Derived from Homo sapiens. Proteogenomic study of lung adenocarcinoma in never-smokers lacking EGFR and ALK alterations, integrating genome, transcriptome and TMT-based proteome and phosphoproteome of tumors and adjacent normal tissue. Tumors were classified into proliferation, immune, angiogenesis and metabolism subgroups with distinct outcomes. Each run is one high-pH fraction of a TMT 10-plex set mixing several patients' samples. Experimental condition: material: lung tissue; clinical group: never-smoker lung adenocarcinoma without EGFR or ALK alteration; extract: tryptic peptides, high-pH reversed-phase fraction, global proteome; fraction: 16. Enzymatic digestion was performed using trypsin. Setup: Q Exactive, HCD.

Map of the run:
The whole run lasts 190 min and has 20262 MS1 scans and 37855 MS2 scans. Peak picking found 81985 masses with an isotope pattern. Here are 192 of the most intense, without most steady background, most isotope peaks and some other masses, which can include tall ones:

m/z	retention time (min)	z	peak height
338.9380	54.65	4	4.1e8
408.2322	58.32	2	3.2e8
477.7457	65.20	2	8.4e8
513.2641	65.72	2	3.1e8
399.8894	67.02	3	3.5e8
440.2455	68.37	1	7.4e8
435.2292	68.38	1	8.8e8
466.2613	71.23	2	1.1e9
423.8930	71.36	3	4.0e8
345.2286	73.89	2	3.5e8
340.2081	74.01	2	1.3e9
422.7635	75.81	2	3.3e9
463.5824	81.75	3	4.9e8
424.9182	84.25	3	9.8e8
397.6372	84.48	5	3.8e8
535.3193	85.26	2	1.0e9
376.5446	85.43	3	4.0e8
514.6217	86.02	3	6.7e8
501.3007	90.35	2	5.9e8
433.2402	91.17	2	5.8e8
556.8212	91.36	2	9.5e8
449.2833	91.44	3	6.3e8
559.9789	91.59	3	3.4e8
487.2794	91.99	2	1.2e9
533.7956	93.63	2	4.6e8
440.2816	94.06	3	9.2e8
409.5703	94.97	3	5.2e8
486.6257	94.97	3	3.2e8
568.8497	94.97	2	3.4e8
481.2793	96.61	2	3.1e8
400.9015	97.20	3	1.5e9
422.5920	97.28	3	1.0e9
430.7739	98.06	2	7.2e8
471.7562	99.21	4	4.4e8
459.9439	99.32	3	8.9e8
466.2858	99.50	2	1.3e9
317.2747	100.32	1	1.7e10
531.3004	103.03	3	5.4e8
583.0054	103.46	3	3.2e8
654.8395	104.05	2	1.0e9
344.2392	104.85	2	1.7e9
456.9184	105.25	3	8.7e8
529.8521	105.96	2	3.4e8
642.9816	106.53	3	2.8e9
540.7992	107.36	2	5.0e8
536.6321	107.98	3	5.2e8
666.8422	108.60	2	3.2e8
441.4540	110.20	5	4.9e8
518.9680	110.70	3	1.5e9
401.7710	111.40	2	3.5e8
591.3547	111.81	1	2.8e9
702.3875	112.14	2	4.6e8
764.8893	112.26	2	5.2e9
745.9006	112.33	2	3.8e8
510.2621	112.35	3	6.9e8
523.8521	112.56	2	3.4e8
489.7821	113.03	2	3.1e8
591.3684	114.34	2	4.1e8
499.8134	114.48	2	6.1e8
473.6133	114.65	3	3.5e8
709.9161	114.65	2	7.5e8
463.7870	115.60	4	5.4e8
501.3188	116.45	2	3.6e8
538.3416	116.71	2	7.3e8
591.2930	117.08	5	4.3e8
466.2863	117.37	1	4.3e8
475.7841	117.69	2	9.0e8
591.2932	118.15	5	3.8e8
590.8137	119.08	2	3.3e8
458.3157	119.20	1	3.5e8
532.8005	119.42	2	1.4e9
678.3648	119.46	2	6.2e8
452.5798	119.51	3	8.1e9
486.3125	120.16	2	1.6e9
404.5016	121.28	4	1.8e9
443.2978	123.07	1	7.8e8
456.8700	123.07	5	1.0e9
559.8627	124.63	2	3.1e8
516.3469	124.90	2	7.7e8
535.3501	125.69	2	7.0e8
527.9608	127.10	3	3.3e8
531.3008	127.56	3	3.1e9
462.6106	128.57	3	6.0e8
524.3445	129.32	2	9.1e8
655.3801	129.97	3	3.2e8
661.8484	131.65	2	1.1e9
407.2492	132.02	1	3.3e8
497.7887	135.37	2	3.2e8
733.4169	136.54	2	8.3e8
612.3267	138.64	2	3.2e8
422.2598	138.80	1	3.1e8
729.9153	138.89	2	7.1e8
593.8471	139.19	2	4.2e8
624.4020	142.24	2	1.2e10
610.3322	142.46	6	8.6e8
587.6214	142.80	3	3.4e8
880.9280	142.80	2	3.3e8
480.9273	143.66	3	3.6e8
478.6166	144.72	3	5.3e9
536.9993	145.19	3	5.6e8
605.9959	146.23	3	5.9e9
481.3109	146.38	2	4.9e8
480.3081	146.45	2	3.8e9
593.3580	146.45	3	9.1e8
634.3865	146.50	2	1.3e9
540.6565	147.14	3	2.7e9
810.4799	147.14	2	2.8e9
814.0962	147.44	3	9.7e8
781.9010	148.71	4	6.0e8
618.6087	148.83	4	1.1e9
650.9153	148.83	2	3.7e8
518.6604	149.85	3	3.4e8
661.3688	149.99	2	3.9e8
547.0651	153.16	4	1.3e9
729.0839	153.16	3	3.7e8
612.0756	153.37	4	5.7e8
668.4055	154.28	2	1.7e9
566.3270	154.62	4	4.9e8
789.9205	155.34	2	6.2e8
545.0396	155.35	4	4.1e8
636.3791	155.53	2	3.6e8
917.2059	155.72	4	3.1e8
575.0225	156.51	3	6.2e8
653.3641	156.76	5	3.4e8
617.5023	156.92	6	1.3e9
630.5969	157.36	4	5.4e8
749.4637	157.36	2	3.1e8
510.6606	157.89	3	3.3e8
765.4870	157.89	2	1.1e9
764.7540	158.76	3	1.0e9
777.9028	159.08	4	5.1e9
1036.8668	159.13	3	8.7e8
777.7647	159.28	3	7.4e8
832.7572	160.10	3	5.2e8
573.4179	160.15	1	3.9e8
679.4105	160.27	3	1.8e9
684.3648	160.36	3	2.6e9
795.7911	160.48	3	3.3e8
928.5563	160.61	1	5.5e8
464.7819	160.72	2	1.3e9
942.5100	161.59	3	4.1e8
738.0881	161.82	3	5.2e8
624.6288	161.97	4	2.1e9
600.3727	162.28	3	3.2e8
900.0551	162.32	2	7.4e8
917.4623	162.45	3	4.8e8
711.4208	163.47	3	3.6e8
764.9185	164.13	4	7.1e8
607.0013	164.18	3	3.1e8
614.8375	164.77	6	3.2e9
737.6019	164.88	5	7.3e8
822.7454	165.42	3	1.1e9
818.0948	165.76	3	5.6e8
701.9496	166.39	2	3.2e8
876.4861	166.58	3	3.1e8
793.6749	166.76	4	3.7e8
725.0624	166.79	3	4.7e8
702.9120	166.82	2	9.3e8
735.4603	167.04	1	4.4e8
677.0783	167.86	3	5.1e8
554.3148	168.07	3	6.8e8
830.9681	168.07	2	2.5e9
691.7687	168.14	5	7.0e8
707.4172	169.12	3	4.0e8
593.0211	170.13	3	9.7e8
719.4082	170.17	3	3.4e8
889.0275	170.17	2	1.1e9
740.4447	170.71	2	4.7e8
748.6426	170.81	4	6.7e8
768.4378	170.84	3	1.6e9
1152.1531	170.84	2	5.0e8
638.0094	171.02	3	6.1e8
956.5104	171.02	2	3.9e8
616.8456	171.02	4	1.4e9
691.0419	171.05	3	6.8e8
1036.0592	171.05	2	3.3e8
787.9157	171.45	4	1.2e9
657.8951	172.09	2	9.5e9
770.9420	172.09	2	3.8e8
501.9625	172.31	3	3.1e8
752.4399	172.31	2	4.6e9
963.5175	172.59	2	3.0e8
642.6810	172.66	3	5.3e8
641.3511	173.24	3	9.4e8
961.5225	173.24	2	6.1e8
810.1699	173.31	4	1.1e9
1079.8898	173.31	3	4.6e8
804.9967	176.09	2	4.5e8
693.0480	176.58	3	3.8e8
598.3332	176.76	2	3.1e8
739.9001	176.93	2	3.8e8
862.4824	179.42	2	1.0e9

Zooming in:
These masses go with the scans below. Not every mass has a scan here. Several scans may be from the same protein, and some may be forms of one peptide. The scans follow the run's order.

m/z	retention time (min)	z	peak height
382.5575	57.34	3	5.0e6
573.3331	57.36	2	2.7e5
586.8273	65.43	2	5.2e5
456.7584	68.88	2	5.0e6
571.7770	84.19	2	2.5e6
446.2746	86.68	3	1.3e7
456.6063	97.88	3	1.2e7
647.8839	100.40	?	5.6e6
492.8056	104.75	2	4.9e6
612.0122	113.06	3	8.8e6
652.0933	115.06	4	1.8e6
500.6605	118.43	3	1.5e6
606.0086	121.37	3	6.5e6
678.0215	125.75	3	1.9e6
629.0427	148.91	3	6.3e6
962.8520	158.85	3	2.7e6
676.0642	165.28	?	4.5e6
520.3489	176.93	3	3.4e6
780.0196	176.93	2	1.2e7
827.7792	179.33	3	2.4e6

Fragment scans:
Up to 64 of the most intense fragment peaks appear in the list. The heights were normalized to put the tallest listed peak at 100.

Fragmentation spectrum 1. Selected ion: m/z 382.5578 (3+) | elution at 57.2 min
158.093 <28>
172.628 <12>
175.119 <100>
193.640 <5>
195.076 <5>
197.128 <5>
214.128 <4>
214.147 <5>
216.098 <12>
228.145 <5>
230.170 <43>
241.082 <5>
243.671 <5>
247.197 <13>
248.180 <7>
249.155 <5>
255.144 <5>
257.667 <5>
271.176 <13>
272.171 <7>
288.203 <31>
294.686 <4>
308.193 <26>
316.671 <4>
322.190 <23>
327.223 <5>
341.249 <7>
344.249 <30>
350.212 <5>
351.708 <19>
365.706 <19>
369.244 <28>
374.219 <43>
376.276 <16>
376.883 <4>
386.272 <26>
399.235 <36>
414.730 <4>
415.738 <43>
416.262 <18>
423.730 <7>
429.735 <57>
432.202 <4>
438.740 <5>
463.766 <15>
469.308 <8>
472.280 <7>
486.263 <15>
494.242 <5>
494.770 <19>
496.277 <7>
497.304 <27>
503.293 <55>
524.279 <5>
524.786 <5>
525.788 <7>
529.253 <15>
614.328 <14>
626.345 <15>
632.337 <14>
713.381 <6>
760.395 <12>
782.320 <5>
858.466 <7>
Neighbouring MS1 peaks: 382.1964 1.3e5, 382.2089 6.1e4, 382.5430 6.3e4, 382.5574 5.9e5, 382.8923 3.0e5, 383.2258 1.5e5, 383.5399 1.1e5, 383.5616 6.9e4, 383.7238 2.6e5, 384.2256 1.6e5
Suggested sequence: [TMT6plex]-RQESQLR, probability 0.99
Matched peaks: y1 175.119 | y2 288.203 | y3 416.262 | y4 503.293 | y5 632.337 | y5++ 316.671 | y6 760.395 | b1 386.272 | b1++ 193.640 | b2++ 257.667 | b3++ 322.190 | b4++ 365.706 | b5 858.466 | b5++ 429.735 | y1-NH3 158.093 | y2-NH3 271.176 | y3-NH3 399.235 | y4-NH3 486.263 | y5-H2O 614.328 | b2-NH3 497.304 | b2-NH3++ 249.155 | b3-NH3 626.345 | b4-NH3 713.381 | p-NH3+++ 376.883 | SQ internal 216.098 | intact tag 230.170

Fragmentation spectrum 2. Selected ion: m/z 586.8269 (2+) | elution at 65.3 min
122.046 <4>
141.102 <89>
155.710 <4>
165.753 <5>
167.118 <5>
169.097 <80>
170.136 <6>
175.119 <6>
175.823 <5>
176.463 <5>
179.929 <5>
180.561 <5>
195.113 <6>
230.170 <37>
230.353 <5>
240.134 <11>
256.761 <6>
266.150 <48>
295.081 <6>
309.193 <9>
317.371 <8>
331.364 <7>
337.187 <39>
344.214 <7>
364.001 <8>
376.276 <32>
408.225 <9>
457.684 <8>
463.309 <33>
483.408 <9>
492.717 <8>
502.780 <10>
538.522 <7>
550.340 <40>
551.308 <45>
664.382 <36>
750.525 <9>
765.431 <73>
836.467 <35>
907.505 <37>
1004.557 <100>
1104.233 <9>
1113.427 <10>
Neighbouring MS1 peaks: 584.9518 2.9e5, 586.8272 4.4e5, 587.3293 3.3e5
Suggested sequence: APPAATNSSK[TMT6plex], probability 0.99
Matched peaks: y1 376.276 | y2 463.309 | y3 550.340 | y4 664.382 | y5 765.431 | y6 836.467 | y7 907.505 | y8 1004.557 | y8++ 502.780 | y9++ 551.308 | b2 169.097 | b3 266.150 | b4 337.187 | b5 408.225 | a2 141.102 | a4 309.193 | PP-CO internal 167.118 | PP internal 195.113 | PAA internal 240.134 | intact tag 230.170

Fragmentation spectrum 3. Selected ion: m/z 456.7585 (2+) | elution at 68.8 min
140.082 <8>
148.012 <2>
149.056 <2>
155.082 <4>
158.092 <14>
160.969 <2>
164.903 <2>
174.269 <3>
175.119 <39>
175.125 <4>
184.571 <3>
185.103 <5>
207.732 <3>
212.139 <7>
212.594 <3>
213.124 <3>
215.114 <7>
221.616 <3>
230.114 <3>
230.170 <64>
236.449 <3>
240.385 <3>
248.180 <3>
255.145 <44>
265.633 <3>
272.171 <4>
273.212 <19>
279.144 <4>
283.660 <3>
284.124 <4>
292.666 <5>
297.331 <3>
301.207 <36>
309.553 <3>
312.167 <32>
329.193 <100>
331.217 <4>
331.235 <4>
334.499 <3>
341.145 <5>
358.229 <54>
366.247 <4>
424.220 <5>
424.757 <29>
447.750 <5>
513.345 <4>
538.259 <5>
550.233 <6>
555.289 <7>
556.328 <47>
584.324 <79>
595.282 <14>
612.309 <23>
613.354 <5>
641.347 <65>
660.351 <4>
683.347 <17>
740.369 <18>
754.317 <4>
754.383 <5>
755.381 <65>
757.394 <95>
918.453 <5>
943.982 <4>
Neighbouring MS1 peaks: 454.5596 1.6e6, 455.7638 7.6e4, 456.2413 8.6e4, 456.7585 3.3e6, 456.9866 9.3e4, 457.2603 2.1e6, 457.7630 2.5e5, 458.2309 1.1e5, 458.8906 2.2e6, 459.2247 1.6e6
Suggested sequence: [TMT6plex]-AEGPGPR, probability 0.35; or [TMT6plex]-AGEPGPR, probability 0.20
These differ by one swap of neighbours.
Matched peaks (first sequence): y1 175.119 | y2 272.171 | y3 329.193 | y6 612.309 | b1 301.207 | b4 584.324 | b5 641.347 | y1-NH3 158.092 | y2-NH3 255.145 | y3-NH3 312.167 | y6-NH3 595.282 | a1 273.212 | a4 556.328 | a5 613.354 | p-H2O++ 447.750 | GP internal 155.082 | EGP internal 284.124 | EGPG internal 341.145 | intact tag 230.170

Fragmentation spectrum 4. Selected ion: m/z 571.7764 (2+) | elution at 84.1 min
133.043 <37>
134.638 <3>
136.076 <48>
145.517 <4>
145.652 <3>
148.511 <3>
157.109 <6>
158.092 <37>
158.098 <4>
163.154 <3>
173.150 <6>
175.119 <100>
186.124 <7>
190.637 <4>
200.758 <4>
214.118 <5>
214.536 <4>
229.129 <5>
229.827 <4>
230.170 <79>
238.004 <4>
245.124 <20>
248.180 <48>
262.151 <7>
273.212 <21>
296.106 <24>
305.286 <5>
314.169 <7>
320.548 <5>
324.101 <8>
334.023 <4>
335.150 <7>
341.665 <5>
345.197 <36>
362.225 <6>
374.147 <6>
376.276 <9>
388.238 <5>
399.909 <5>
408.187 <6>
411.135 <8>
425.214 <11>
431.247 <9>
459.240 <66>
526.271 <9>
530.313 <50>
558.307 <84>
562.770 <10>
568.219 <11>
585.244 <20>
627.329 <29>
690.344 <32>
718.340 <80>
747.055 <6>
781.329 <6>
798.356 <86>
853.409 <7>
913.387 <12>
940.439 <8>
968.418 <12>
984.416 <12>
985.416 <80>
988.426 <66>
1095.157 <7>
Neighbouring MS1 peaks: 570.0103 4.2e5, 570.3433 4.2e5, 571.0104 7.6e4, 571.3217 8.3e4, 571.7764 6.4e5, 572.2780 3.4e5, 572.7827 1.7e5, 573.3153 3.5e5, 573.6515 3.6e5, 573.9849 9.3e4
Suggested sequence: [TMT6plex]-DNVC[Carbamidomethyl]YSR, probability 0.99
Matched peaks: y1 175.119 | y2 262.151 | y3 425.214 | y4 585.244 | y6 798.356 | b1 345.197 | b2 459.240 | b3 558.307 | b4 718.340 | y1-H2O 157.109 | y1-NH3 158.092 | y2-NH3 245.124 | y3-NH3 408.187 | y4-NH3 568.219 | y6-NH3 781.329 | a2 431.247 | a3 530.313 | a4 690.344 | p-H2O++ 562.770 | NV-CO internal 186.124 | NV internal 214.118 | C[Carbamidomethyl]Y-CO internal 296.106 | C[Carbamidomethyl]Y internal 324.101 | NVC[Carbamidomethyl] internal 374.147 | C[Carbamidomethyl]YS internal 411.135 | Imm-C(cam) 133.043 | Imm-Y 136.076 | intact tag 230.170

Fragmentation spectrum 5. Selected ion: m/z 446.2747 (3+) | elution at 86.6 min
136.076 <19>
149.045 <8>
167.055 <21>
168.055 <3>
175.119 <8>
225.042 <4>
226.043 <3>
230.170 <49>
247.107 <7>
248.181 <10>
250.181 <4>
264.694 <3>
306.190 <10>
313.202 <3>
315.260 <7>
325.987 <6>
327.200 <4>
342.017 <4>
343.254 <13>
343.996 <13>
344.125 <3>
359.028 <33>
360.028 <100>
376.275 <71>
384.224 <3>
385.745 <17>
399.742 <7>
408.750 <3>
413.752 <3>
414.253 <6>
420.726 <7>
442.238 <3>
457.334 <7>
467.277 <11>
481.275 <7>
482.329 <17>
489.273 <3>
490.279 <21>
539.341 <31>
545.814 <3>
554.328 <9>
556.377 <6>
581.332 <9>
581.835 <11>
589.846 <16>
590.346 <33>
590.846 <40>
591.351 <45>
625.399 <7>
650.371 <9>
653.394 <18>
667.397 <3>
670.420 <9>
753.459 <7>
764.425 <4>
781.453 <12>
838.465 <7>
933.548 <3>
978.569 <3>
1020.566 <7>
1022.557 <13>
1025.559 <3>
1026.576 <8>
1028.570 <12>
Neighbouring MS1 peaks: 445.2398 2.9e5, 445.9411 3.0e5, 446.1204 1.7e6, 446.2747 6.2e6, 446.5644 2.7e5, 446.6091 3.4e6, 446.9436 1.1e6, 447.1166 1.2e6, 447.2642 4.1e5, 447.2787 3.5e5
Suggested sequence: [TMT6plex]-LRGNQYK[TMT6plex], probability 0.99
Matched peaks: y1 376.275 | y2 539.341 | y3 667.397 | y5 838.465 | b1 343.254 | b2++ 250.181 | b3 556.377 | b4 670.420 | b5++ 399.742 | b6++ 481.275 | y3-NH3 650.371 | y6-NH3++ 489.273 | b2-NH3 482.329 | b4-NH3 653.394 | b4-NH3++ 327.200 | a1 315.260 | Imm-Y 136.076 | intact tag 230.170

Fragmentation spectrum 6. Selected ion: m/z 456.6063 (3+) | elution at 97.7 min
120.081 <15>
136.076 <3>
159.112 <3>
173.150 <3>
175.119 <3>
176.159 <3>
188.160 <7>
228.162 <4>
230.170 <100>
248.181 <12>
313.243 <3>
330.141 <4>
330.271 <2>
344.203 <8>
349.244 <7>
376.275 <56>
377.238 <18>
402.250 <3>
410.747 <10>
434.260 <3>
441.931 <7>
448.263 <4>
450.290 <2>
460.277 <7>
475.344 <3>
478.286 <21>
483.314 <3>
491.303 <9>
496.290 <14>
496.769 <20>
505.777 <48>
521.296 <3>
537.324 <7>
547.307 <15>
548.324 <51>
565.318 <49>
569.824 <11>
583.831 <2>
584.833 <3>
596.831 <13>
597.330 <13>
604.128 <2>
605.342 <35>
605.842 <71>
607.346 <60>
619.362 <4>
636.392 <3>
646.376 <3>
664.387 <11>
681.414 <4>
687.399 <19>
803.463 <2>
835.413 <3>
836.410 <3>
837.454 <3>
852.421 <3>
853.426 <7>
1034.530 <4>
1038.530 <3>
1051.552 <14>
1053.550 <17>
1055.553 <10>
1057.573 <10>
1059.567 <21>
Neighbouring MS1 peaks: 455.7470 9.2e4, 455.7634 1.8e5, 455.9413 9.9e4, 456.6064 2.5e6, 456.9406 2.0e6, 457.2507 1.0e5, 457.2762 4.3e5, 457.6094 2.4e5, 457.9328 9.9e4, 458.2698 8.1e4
Suggested sequence: [TMT6plex]-FTSVRGDK[TMT6plex], probability 0.99
Matched peaks: y1 376.275 | y2 491.303 | y3 548.324 | y5++ 402.250 | y7++ 496.290 | b1 377.238 | b2 478.286 | b3 565.318 | b4 664.387 | b5++ 410.747 | b7++ 496.769 | y4-NH3 687.399 | y4-NH3++ 344.203 | b2-H2O 460.277 | b3-H2O 547.307 | b4-H2O 646.376 | b5-NH3 803.463 | a1 349.244 | a2 450.290 | a3 537.324 | a4 636.392 | Imm-F 120.081 | intact tag 230.170

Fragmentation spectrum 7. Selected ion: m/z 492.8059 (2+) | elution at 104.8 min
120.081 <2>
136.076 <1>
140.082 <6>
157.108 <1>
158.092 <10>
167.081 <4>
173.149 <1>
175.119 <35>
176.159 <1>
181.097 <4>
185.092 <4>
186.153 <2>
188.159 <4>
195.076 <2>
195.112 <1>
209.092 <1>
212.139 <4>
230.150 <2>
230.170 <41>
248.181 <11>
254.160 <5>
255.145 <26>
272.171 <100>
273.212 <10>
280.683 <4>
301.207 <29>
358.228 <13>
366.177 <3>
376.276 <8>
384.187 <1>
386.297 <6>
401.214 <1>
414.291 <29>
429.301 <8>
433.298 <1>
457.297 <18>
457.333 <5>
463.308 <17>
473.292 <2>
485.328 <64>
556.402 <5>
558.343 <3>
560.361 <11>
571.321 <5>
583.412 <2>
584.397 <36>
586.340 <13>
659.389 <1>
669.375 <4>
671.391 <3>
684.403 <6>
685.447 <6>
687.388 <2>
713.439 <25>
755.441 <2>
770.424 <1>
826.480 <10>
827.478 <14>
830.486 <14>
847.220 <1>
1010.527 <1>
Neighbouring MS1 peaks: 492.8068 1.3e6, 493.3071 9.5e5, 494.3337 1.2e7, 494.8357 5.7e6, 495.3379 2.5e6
Suggested sequence: [TMT6plex]-ALAVEPR, probability 0.99
Matched peaks: y1 175.119 | y2 272.171 | y3 401.214 | y5 571.321 | y6 684.403 | b1 301.207 | b2 414.291 | b3 485.328 | b4 584.397 | b5 713.439 | y1-H2O 157.108 | y1-NH3 158.092 | y2-H2O 254.160 | y2-NH3 255.145 | y3-NH3 384.187 | a1 273.212 | a2 386.297 | a3 457.333 | a4 556.402 | a5 685.447 | intact tag 230.170

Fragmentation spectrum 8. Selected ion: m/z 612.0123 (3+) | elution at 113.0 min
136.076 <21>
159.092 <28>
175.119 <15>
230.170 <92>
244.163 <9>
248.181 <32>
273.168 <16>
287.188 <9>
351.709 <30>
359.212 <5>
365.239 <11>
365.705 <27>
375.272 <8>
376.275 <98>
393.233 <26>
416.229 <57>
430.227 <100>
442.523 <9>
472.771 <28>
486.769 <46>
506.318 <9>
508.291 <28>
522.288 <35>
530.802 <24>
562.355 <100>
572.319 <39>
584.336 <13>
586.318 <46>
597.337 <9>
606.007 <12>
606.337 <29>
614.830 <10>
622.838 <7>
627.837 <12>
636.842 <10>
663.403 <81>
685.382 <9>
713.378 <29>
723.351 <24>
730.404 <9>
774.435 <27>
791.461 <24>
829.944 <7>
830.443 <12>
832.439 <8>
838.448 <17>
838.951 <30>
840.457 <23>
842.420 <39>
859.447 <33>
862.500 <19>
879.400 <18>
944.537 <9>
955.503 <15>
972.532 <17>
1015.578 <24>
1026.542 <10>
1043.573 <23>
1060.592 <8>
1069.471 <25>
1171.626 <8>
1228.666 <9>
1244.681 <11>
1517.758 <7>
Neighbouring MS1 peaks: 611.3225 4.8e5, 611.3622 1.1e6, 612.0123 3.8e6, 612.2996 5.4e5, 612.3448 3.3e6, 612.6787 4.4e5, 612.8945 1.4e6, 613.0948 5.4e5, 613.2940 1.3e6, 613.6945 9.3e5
Suggested sequence: [TMT6plex]-TRNEELAQTWK[TMT6plex], probability 0.99
Matched peaks: y1 376.275 | y2 562.355 | y3 663.403 | y4 791.461 | y5 862.500 | b2++ 244.163 | b4 730.404 | b4++ 365.705 | b5 859.447 | b5++ 430.227 | b6 972.532 | b6++ 486.769 | b7 1043.573 | b7++ 522.288 | b8 1171.626 | b8++ 586.318 | b9++ 636.842 | y2-NH3++ 273.168 | y4-NH3 774.435 | b3-NH3 584.336 | b4-NH3 713.378 | b5-NH3 842.420 | b6-NH3 955.503 | b7-NH3 1026.542 | b9-H2O++ 627.837 | a6 944.537 | a7 1015.578 | p-H2O+++ 606.007 | p-NH3+++ 606.337 | Imm-W 159.092 | intact tag 230.170

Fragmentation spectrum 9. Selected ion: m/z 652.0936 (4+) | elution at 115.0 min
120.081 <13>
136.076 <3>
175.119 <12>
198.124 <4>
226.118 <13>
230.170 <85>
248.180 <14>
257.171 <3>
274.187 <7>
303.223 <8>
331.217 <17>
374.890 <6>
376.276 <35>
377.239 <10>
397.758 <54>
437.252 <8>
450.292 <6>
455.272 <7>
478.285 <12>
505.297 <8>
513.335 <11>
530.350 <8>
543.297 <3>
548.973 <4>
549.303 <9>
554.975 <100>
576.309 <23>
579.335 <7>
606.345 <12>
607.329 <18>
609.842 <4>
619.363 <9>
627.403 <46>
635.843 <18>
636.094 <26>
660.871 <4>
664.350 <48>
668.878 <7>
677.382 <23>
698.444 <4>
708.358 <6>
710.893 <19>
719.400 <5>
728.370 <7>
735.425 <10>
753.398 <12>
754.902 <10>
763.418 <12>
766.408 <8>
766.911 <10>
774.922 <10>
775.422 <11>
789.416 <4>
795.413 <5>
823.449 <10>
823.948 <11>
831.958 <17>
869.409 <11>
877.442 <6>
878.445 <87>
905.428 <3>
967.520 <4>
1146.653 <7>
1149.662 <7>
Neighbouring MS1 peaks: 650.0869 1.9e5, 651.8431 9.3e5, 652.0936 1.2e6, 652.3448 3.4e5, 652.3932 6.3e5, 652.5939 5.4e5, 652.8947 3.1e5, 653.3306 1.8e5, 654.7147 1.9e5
Suggested sequence: [TMT6plex]-TFEGVDPQTTSM[Oxidation]RDVYRK[TMT6plex] selected as M+1, probability 0.80; or [TMT6plex]-TFEGVDP[Oxidation]QTTSMRDVYRK[TMT6plex] selected as M+1, probability 0.15
Too few site-determining ions to place the modification firmly.
Matched peaks (first sequence): y1 376.276 | y4++ 397.758 | y5++ 455.272 | y12+++ 576.309 | b1 331.217 | b2 478.285 | b3 607.329 | b4 664.350 | b5 763.418 | b6 878.445 | a1 303.223 | a2 450.292 | a3 579.335 | a5 735.425 | p-CH4SO++++ 635.843 | Imm-F 120.081 | Imm-Y 136.076 | intact tag 230.170 | p-CH4SO++++ M+1 636.094

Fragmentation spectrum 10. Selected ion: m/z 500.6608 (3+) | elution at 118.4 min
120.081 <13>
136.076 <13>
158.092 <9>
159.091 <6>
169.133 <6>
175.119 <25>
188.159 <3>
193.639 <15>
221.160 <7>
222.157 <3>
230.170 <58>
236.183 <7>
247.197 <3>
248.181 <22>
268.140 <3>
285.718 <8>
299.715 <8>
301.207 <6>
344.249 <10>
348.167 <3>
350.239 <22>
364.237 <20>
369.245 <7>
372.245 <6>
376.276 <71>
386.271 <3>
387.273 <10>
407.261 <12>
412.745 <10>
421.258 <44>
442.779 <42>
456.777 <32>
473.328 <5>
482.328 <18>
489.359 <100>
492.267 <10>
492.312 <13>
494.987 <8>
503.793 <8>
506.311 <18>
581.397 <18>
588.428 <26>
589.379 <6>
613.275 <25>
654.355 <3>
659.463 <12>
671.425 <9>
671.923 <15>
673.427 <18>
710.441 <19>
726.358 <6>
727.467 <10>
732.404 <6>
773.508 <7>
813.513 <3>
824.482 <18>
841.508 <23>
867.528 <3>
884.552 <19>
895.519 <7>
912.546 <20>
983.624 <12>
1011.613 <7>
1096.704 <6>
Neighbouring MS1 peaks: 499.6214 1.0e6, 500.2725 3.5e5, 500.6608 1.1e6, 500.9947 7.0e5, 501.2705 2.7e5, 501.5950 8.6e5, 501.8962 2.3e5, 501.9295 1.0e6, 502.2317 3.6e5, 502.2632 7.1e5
Suggested sequence: [TMT6plex]-RLVENAVLK[TMT6plex], probability 0.99
Matched peaks: y1 376.276 | y2 489.359 | y3 588.428 | y4 659.463 | y5 773.508 | b1 386.271 | b1++ 193.639 | b3++ 299.715 | b4 727.467 | b4++ 364.237 | b5 841.508 | b5++ 421.258 | b6 912.546 | b6++ 456.777 | b7 1011.613 | b7++ 506.311 | y7-H2O++ 492.312 | b2-NH3 482.328 | b3-NH3 581.397 | b4-NH3 710.441 | b5-NH3 824.482 | b5-NH3++ 412.745 | b6-NH3 895.519 | a5 813.513 | a6 884.552 | a7 983.624 | p-NH3+++ 494.987 | intact tag 230.170

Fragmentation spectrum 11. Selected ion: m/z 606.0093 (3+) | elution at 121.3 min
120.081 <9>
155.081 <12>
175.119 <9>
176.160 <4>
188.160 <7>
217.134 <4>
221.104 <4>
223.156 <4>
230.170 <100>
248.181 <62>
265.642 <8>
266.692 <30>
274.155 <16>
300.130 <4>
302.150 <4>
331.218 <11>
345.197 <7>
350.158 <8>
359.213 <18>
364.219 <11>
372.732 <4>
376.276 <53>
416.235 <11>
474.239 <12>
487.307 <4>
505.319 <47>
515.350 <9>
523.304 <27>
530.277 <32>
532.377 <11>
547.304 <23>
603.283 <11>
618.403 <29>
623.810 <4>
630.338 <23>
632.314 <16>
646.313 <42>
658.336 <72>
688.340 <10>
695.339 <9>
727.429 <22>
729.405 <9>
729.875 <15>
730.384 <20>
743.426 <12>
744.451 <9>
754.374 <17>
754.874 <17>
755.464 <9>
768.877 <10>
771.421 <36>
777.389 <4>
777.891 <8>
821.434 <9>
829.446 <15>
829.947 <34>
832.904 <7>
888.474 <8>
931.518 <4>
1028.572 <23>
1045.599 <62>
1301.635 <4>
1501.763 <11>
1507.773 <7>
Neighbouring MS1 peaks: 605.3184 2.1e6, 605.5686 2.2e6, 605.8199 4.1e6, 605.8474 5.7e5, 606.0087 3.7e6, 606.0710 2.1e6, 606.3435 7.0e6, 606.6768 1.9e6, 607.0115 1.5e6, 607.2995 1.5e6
Suggested sequence: [TMT6plex]-EGNQIPGFPDRK[TMT6plex], probability 0.99
Matched peaks: y1 376.276 | y2 532.377 | y2++ 266.692 | y4 744.451 | y4++ 372.732 | y7 1045.599 | y7++ 523.304 | y11++ 729.405 | b1 359.213 | b2 416.235 | b3 530.277 | b4 658.336 | b5 771.421 | y2-NH3 515.350 | y4-NH3 727.429 | y4-NH3++ 364.219 | y6-NH3 931.518 | y7-NH3 1028.572 | a1 331.218 | a4 630.338 | a5 743.426 | GNQ internal 300.130 | PGF internal 302.150 | Imm-F 120.081 | intact tag 230.170

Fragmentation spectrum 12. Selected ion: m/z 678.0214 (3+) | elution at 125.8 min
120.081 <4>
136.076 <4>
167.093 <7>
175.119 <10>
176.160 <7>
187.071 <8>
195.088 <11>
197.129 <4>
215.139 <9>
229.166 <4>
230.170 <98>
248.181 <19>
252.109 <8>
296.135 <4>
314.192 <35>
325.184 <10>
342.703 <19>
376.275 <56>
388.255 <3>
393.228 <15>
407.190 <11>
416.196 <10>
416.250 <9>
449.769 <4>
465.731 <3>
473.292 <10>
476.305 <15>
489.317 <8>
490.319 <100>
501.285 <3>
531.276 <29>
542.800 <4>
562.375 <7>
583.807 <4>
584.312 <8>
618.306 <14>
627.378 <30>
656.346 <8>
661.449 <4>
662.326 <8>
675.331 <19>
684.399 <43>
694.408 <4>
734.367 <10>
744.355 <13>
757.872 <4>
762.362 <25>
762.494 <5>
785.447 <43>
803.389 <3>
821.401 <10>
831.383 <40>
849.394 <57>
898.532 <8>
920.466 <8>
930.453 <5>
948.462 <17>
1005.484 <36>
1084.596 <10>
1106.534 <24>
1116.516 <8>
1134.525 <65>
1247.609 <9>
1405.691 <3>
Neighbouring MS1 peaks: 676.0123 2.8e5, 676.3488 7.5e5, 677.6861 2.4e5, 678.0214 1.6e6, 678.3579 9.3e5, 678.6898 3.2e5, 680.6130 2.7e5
Suggested sequence: [TMT6plex]-WDSGSSVGEITGHNK[TMT6plex], probability 0.99
Matched peaks: y1 376.275 | y2 490.319 | y3 627.378 | y3++ 314.192 | y4 684.399 | y4++ 342.703 | y5 785.447 | y5++ 393.228 | y6 898.532 | y6++ 449.769 | y8 1084.596 | y8++ 542.800 | b1 416.250 | b2 531.276 | b3 618.306 | b4 675.331 | b5 762.362 | b6 849.394 | b7 948.462 | b8 1005.484 | b9 1134.525 | b10 1247.609 | b12 1405.691 | y2-NH3 473.292 | b5-H2O 744.355 | b6-H2O 831.383 | b7-H2O 930.453 | b9-H2O 1116.516 | a1 388.255 | a5 734.367 | a6 821.401 | a7 920.466 | a9 1106.534 | GH-CO internal 167.093 | GE internal 187.071 | GH internal 195.088 | IT-H2O internal 197.129 | IT internal 215.139 | HN internal 252.109 | TGH internal 296.135 | intact tag 230.170

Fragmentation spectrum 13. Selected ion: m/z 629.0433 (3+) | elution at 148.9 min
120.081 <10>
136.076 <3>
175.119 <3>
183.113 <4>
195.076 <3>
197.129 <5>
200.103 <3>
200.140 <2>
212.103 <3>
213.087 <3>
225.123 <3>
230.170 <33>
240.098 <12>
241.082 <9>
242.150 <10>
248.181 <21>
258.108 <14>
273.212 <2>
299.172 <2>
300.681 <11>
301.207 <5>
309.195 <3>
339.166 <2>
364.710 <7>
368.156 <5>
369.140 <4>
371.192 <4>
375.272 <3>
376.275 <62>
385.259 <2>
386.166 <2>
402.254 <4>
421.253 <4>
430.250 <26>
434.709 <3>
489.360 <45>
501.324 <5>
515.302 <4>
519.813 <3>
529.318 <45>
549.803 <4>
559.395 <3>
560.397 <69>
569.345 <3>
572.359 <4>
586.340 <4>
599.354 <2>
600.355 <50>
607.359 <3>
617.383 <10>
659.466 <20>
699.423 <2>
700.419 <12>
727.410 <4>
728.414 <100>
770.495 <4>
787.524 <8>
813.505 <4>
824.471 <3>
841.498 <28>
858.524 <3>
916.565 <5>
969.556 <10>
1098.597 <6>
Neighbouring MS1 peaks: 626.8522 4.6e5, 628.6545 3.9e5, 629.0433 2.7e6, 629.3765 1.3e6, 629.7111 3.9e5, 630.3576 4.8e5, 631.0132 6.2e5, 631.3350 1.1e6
Suggested sequence: [TMT6plex]-AEVAQLQEQVALK[TMT6plex], probability 0.99
Matched peaks: y1 376.275 | y2 489.360 | y3 560.397 | y4 659.466 | y5 787.524 | y6 916.565 | b1 301.207 | b2 430.250 | b3 529.318 | b4 600.355 | b5 728.414 | b6 841.498 | b7 969.556 | b8 1098.597 | y5-NH3 770.495 | b6-NH3 824.471 | a1 273.212 | a2 402.254 | a3 501.324 | a4 572.359 | a5 700.419 | a6 813.505 | AQ internal 200.103 | QE-H2O internal 240.098 | QL internal 242.150 | QE internal 258.108 | VAQ internal 299.172 | QEQ-H2O internal 368.156 | LQE internal 371.192 | QEQ internal 386.166 | intact tag 230.170

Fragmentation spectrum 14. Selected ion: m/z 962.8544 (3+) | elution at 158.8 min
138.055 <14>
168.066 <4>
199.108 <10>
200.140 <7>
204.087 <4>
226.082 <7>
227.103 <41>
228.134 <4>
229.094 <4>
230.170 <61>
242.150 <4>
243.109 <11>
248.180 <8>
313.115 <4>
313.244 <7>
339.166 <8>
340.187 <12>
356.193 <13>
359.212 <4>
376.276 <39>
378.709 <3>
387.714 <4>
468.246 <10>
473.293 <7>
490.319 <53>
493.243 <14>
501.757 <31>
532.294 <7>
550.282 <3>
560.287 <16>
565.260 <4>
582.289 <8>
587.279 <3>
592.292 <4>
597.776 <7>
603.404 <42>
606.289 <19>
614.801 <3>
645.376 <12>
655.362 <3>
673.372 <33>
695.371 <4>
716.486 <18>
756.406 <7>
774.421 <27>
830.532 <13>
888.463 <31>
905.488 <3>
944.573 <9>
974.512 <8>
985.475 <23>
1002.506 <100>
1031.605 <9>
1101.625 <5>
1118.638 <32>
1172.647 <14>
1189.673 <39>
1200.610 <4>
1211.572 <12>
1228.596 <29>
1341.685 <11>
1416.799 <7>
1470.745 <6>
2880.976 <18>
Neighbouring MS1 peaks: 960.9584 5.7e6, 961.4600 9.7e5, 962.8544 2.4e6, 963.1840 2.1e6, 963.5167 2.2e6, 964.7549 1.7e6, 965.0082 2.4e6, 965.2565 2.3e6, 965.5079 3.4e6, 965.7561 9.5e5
Suggested sequence: [TMT6plex]-ENSLTNNPELQNIASSNNLLNK[TMT6plex] selected as M+1, probability 0.98
Matched peaks: y1 376.276 | y2 490.319 | y3 603.404 | y4 716.486 | y5 830.532 | y6 944.573 | y7 1031.605 | y8 1118.638 | y9 1189.673 | y11 1416.799 | b1 359.212 | b3 560.287 | b4 673.372 | b5 774.421 | b6 888.463 | b7 1002.506 | b9 1228.596 | b10 1341.685 | y2-NH3 473.293 | y9-NH3 1172.647 | b4-H2O 655.362 | b5-H2O 756.406 | b7-NH3 985.475 | b9-NH3 1211.572 | a3 532.294 | a4 645.376 | a7 974.512 | a9 1200.610 | PE-CO internal 199.108 | NI-CO internal 200.140 | PE internal 227.103 | NI internal 228.134 | NN internal 229.094 | LQ internal 242.150 | QN internal 243.109 | PEL internal 340.187 | LQN internal 356.193 | PELQ internal 468.246 | PELQN internal 582.289 | PELQNI internal 695.371 | intact tag 230.170

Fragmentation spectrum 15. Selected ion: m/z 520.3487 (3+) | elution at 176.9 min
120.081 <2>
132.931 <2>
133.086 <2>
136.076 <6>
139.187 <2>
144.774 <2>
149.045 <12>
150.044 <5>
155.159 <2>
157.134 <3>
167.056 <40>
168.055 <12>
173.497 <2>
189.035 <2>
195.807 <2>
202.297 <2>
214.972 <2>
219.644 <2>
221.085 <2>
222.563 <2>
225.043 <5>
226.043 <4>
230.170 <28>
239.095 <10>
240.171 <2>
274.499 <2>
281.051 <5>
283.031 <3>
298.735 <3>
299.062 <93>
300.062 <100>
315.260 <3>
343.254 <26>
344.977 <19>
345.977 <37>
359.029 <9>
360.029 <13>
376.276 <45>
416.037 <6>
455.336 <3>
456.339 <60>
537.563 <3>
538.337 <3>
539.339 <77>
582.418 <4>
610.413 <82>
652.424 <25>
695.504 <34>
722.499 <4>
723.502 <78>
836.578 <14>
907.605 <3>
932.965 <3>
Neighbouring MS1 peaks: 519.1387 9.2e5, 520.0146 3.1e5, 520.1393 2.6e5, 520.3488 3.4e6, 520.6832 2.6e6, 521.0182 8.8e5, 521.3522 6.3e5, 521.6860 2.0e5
Suggested sequence: [TMT6plex]-LLPGILALYK[TMT6plex], probability 0.99
Matched peaks: y1 376.276 | y2 539.339 | y3 652.424 | b1 343.254 | b2 456.339 | b4 610.413 | b5 723.502 | b6 836.578 | a1 315.260 | a4 582.418 | a5 695.504 | Imm-Y 136.076 | intact tag 230.170

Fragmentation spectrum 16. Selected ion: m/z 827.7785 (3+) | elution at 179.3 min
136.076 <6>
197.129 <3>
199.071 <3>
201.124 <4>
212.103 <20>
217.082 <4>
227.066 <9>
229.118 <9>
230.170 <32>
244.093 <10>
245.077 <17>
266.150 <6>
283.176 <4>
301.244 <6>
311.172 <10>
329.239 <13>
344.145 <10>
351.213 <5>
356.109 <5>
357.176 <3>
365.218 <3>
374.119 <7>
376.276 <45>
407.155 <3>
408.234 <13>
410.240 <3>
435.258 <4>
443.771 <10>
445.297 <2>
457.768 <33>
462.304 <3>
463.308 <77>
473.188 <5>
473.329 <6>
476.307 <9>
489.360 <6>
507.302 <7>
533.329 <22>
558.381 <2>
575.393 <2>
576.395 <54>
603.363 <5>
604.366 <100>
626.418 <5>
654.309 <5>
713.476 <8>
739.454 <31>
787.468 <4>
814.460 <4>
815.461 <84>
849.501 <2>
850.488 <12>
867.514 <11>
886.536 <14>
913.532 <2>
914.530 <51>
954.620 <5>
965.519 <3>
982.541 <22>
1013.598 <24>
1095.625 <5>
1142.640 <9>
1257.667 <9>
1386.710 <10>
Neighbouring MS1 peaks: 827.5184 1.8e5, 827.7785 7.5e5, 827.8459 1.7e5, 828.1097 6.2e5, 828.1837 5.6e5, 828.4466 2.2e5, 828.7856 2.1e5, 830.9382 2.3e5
Suggested sequence: [TMT6plex]-VFGAPNVVEDEIDQYLSK[TMT6plex], probability 0.99
Matched peaks: y1 376.276 | y2 463.308 | y3 576.395 | y4 739.454 | y5 867.514 | y6 982.541 | y7 1095.625 | b1 329.239 | b2 476.307 | b3 533.329 | b4 604.366 | b6 815.461 | b7 914.530 | b8 1013.598 | b9 1142.640 | b10 1257.667 | b11 1386.710 | y2-H2O 445.297 | y3-H2O 558.381 | y5-H2O 849.501 | y5-NH3 850.488 | y6-NH3 965.519 | a1 301.244 | a6 787.468 | a7 886.536 | LS internal 201.124 | PN internal 212.103 | ED-CO internal 217.082 | ED-H2O internal 227.066 | VE internal 229.118 | DQ internal 244.093 | ED internal 245.077 | PNV internal 311.172 | VED internal 344.145 | EDE-H2O internal 356.109 | IDQ internal 357.176 | EDE internal 374.119 | DQY internal 407.155 | PNVV internal 410.240 | VEDE internal 473.188 | PNVVED internal 654.309 | Imm-Y 136.076 | intact tag 230.170

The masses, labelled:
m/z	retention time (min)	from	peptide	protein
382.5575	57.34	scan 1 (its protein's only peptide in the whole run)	[TMT6plex]-RQESQLR	CMTM6 (rests on one peptide)
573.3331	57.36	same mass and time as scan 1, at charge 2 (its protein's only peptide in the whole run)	[TMT6plex]-RQESQLR	CMTM6 (rests on one peptide)
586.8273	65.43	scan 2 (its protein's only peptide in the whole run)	APPAATNSSK[TMT6plex]	UBTF (rests on one peptide)
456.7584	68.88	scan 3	[TMT6plex]-AEGPGPR (only a guess)	a variant or close relative of MROH1, if the peptide is right
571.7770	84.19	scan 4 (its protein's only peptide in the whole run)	[TMT6plex]-DNVC[Carbamidomethyl]YSR	MRPS18A (rests on one peptide)
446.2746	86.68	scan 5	[TMT6plex]-LRGNQYK[TMT6plex]	MXRA7
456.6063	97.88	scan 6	[TMT6plex]-FTSVRGDK[TMT6plex]	SUPT16H
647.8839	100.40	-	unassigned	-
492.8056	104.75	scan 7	[TMT6plex]-ALAVEPR	MROH1
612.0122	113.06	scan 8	[TMT6plex]-TRNEELAQTWK[TMT6plex]	NPLOC4
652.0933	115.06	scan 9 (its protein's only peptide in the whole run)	[TMT6plex]-TFEGVDPQTTSM[Oxidation]RDVYRK[TMT6plex] selected as M+1 (site uncertain)	GDI1 (rests on one peptide)
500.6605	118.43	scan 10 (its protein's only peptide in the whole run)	[TMT6plex]-RLVENAVLK[TMT6plex]	AKAP7 (rests on one peptide)
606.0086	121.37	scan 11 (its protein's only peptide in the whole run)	[TMT6plex]-EGNQIPGFPDRK[TMT6plex]	RABL3 (rests on one peptide)
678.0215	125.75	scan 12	[TMT6plex]-WDSGSSVGEITGHNK[TMT6plex]	WDR1
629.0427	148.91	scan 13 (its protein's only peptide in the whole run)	[TMT6plex]-AEVAQLQEQVALK[TMT6plex]	PPFIBP2 (rests on one peptide)
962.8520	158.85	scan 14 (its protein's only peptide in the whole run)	[TMT6plex]-ENSLTNNPELQNIASSNNLLNK[TMT6plex] selected as M+1	CRYBG3 (rests on one peptide)
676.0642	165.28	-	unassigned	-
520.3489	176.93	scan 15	[TMT6plex]-LLPGILALYK[TMT6plex]	MROH1
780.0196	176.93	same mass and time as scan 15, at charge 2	[TMT6plex]-LLPGILALYK[TMT6plex]	MROH1
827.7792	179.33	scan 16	[TMT6plex]-VFGAPNVVEDEIDQYLSK[TMT6plex]	NPLOC4

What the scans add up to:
- Scans 7 and 15: 2 peptides of Maestro heat-like repeat-containing protein family member 1 (MROH1, Q8NDA8). These scans cover residues 266-275 and 1151-1157 of its 1641 residues. Scan 3 may belong here too.
- Scans 8 and 16: 2 peptides of Nuclear protein localization protein 4 homolog (NPLOC4, Q8TAT6). These scans cover residues 99-116 and 534-544 of its 608 residues.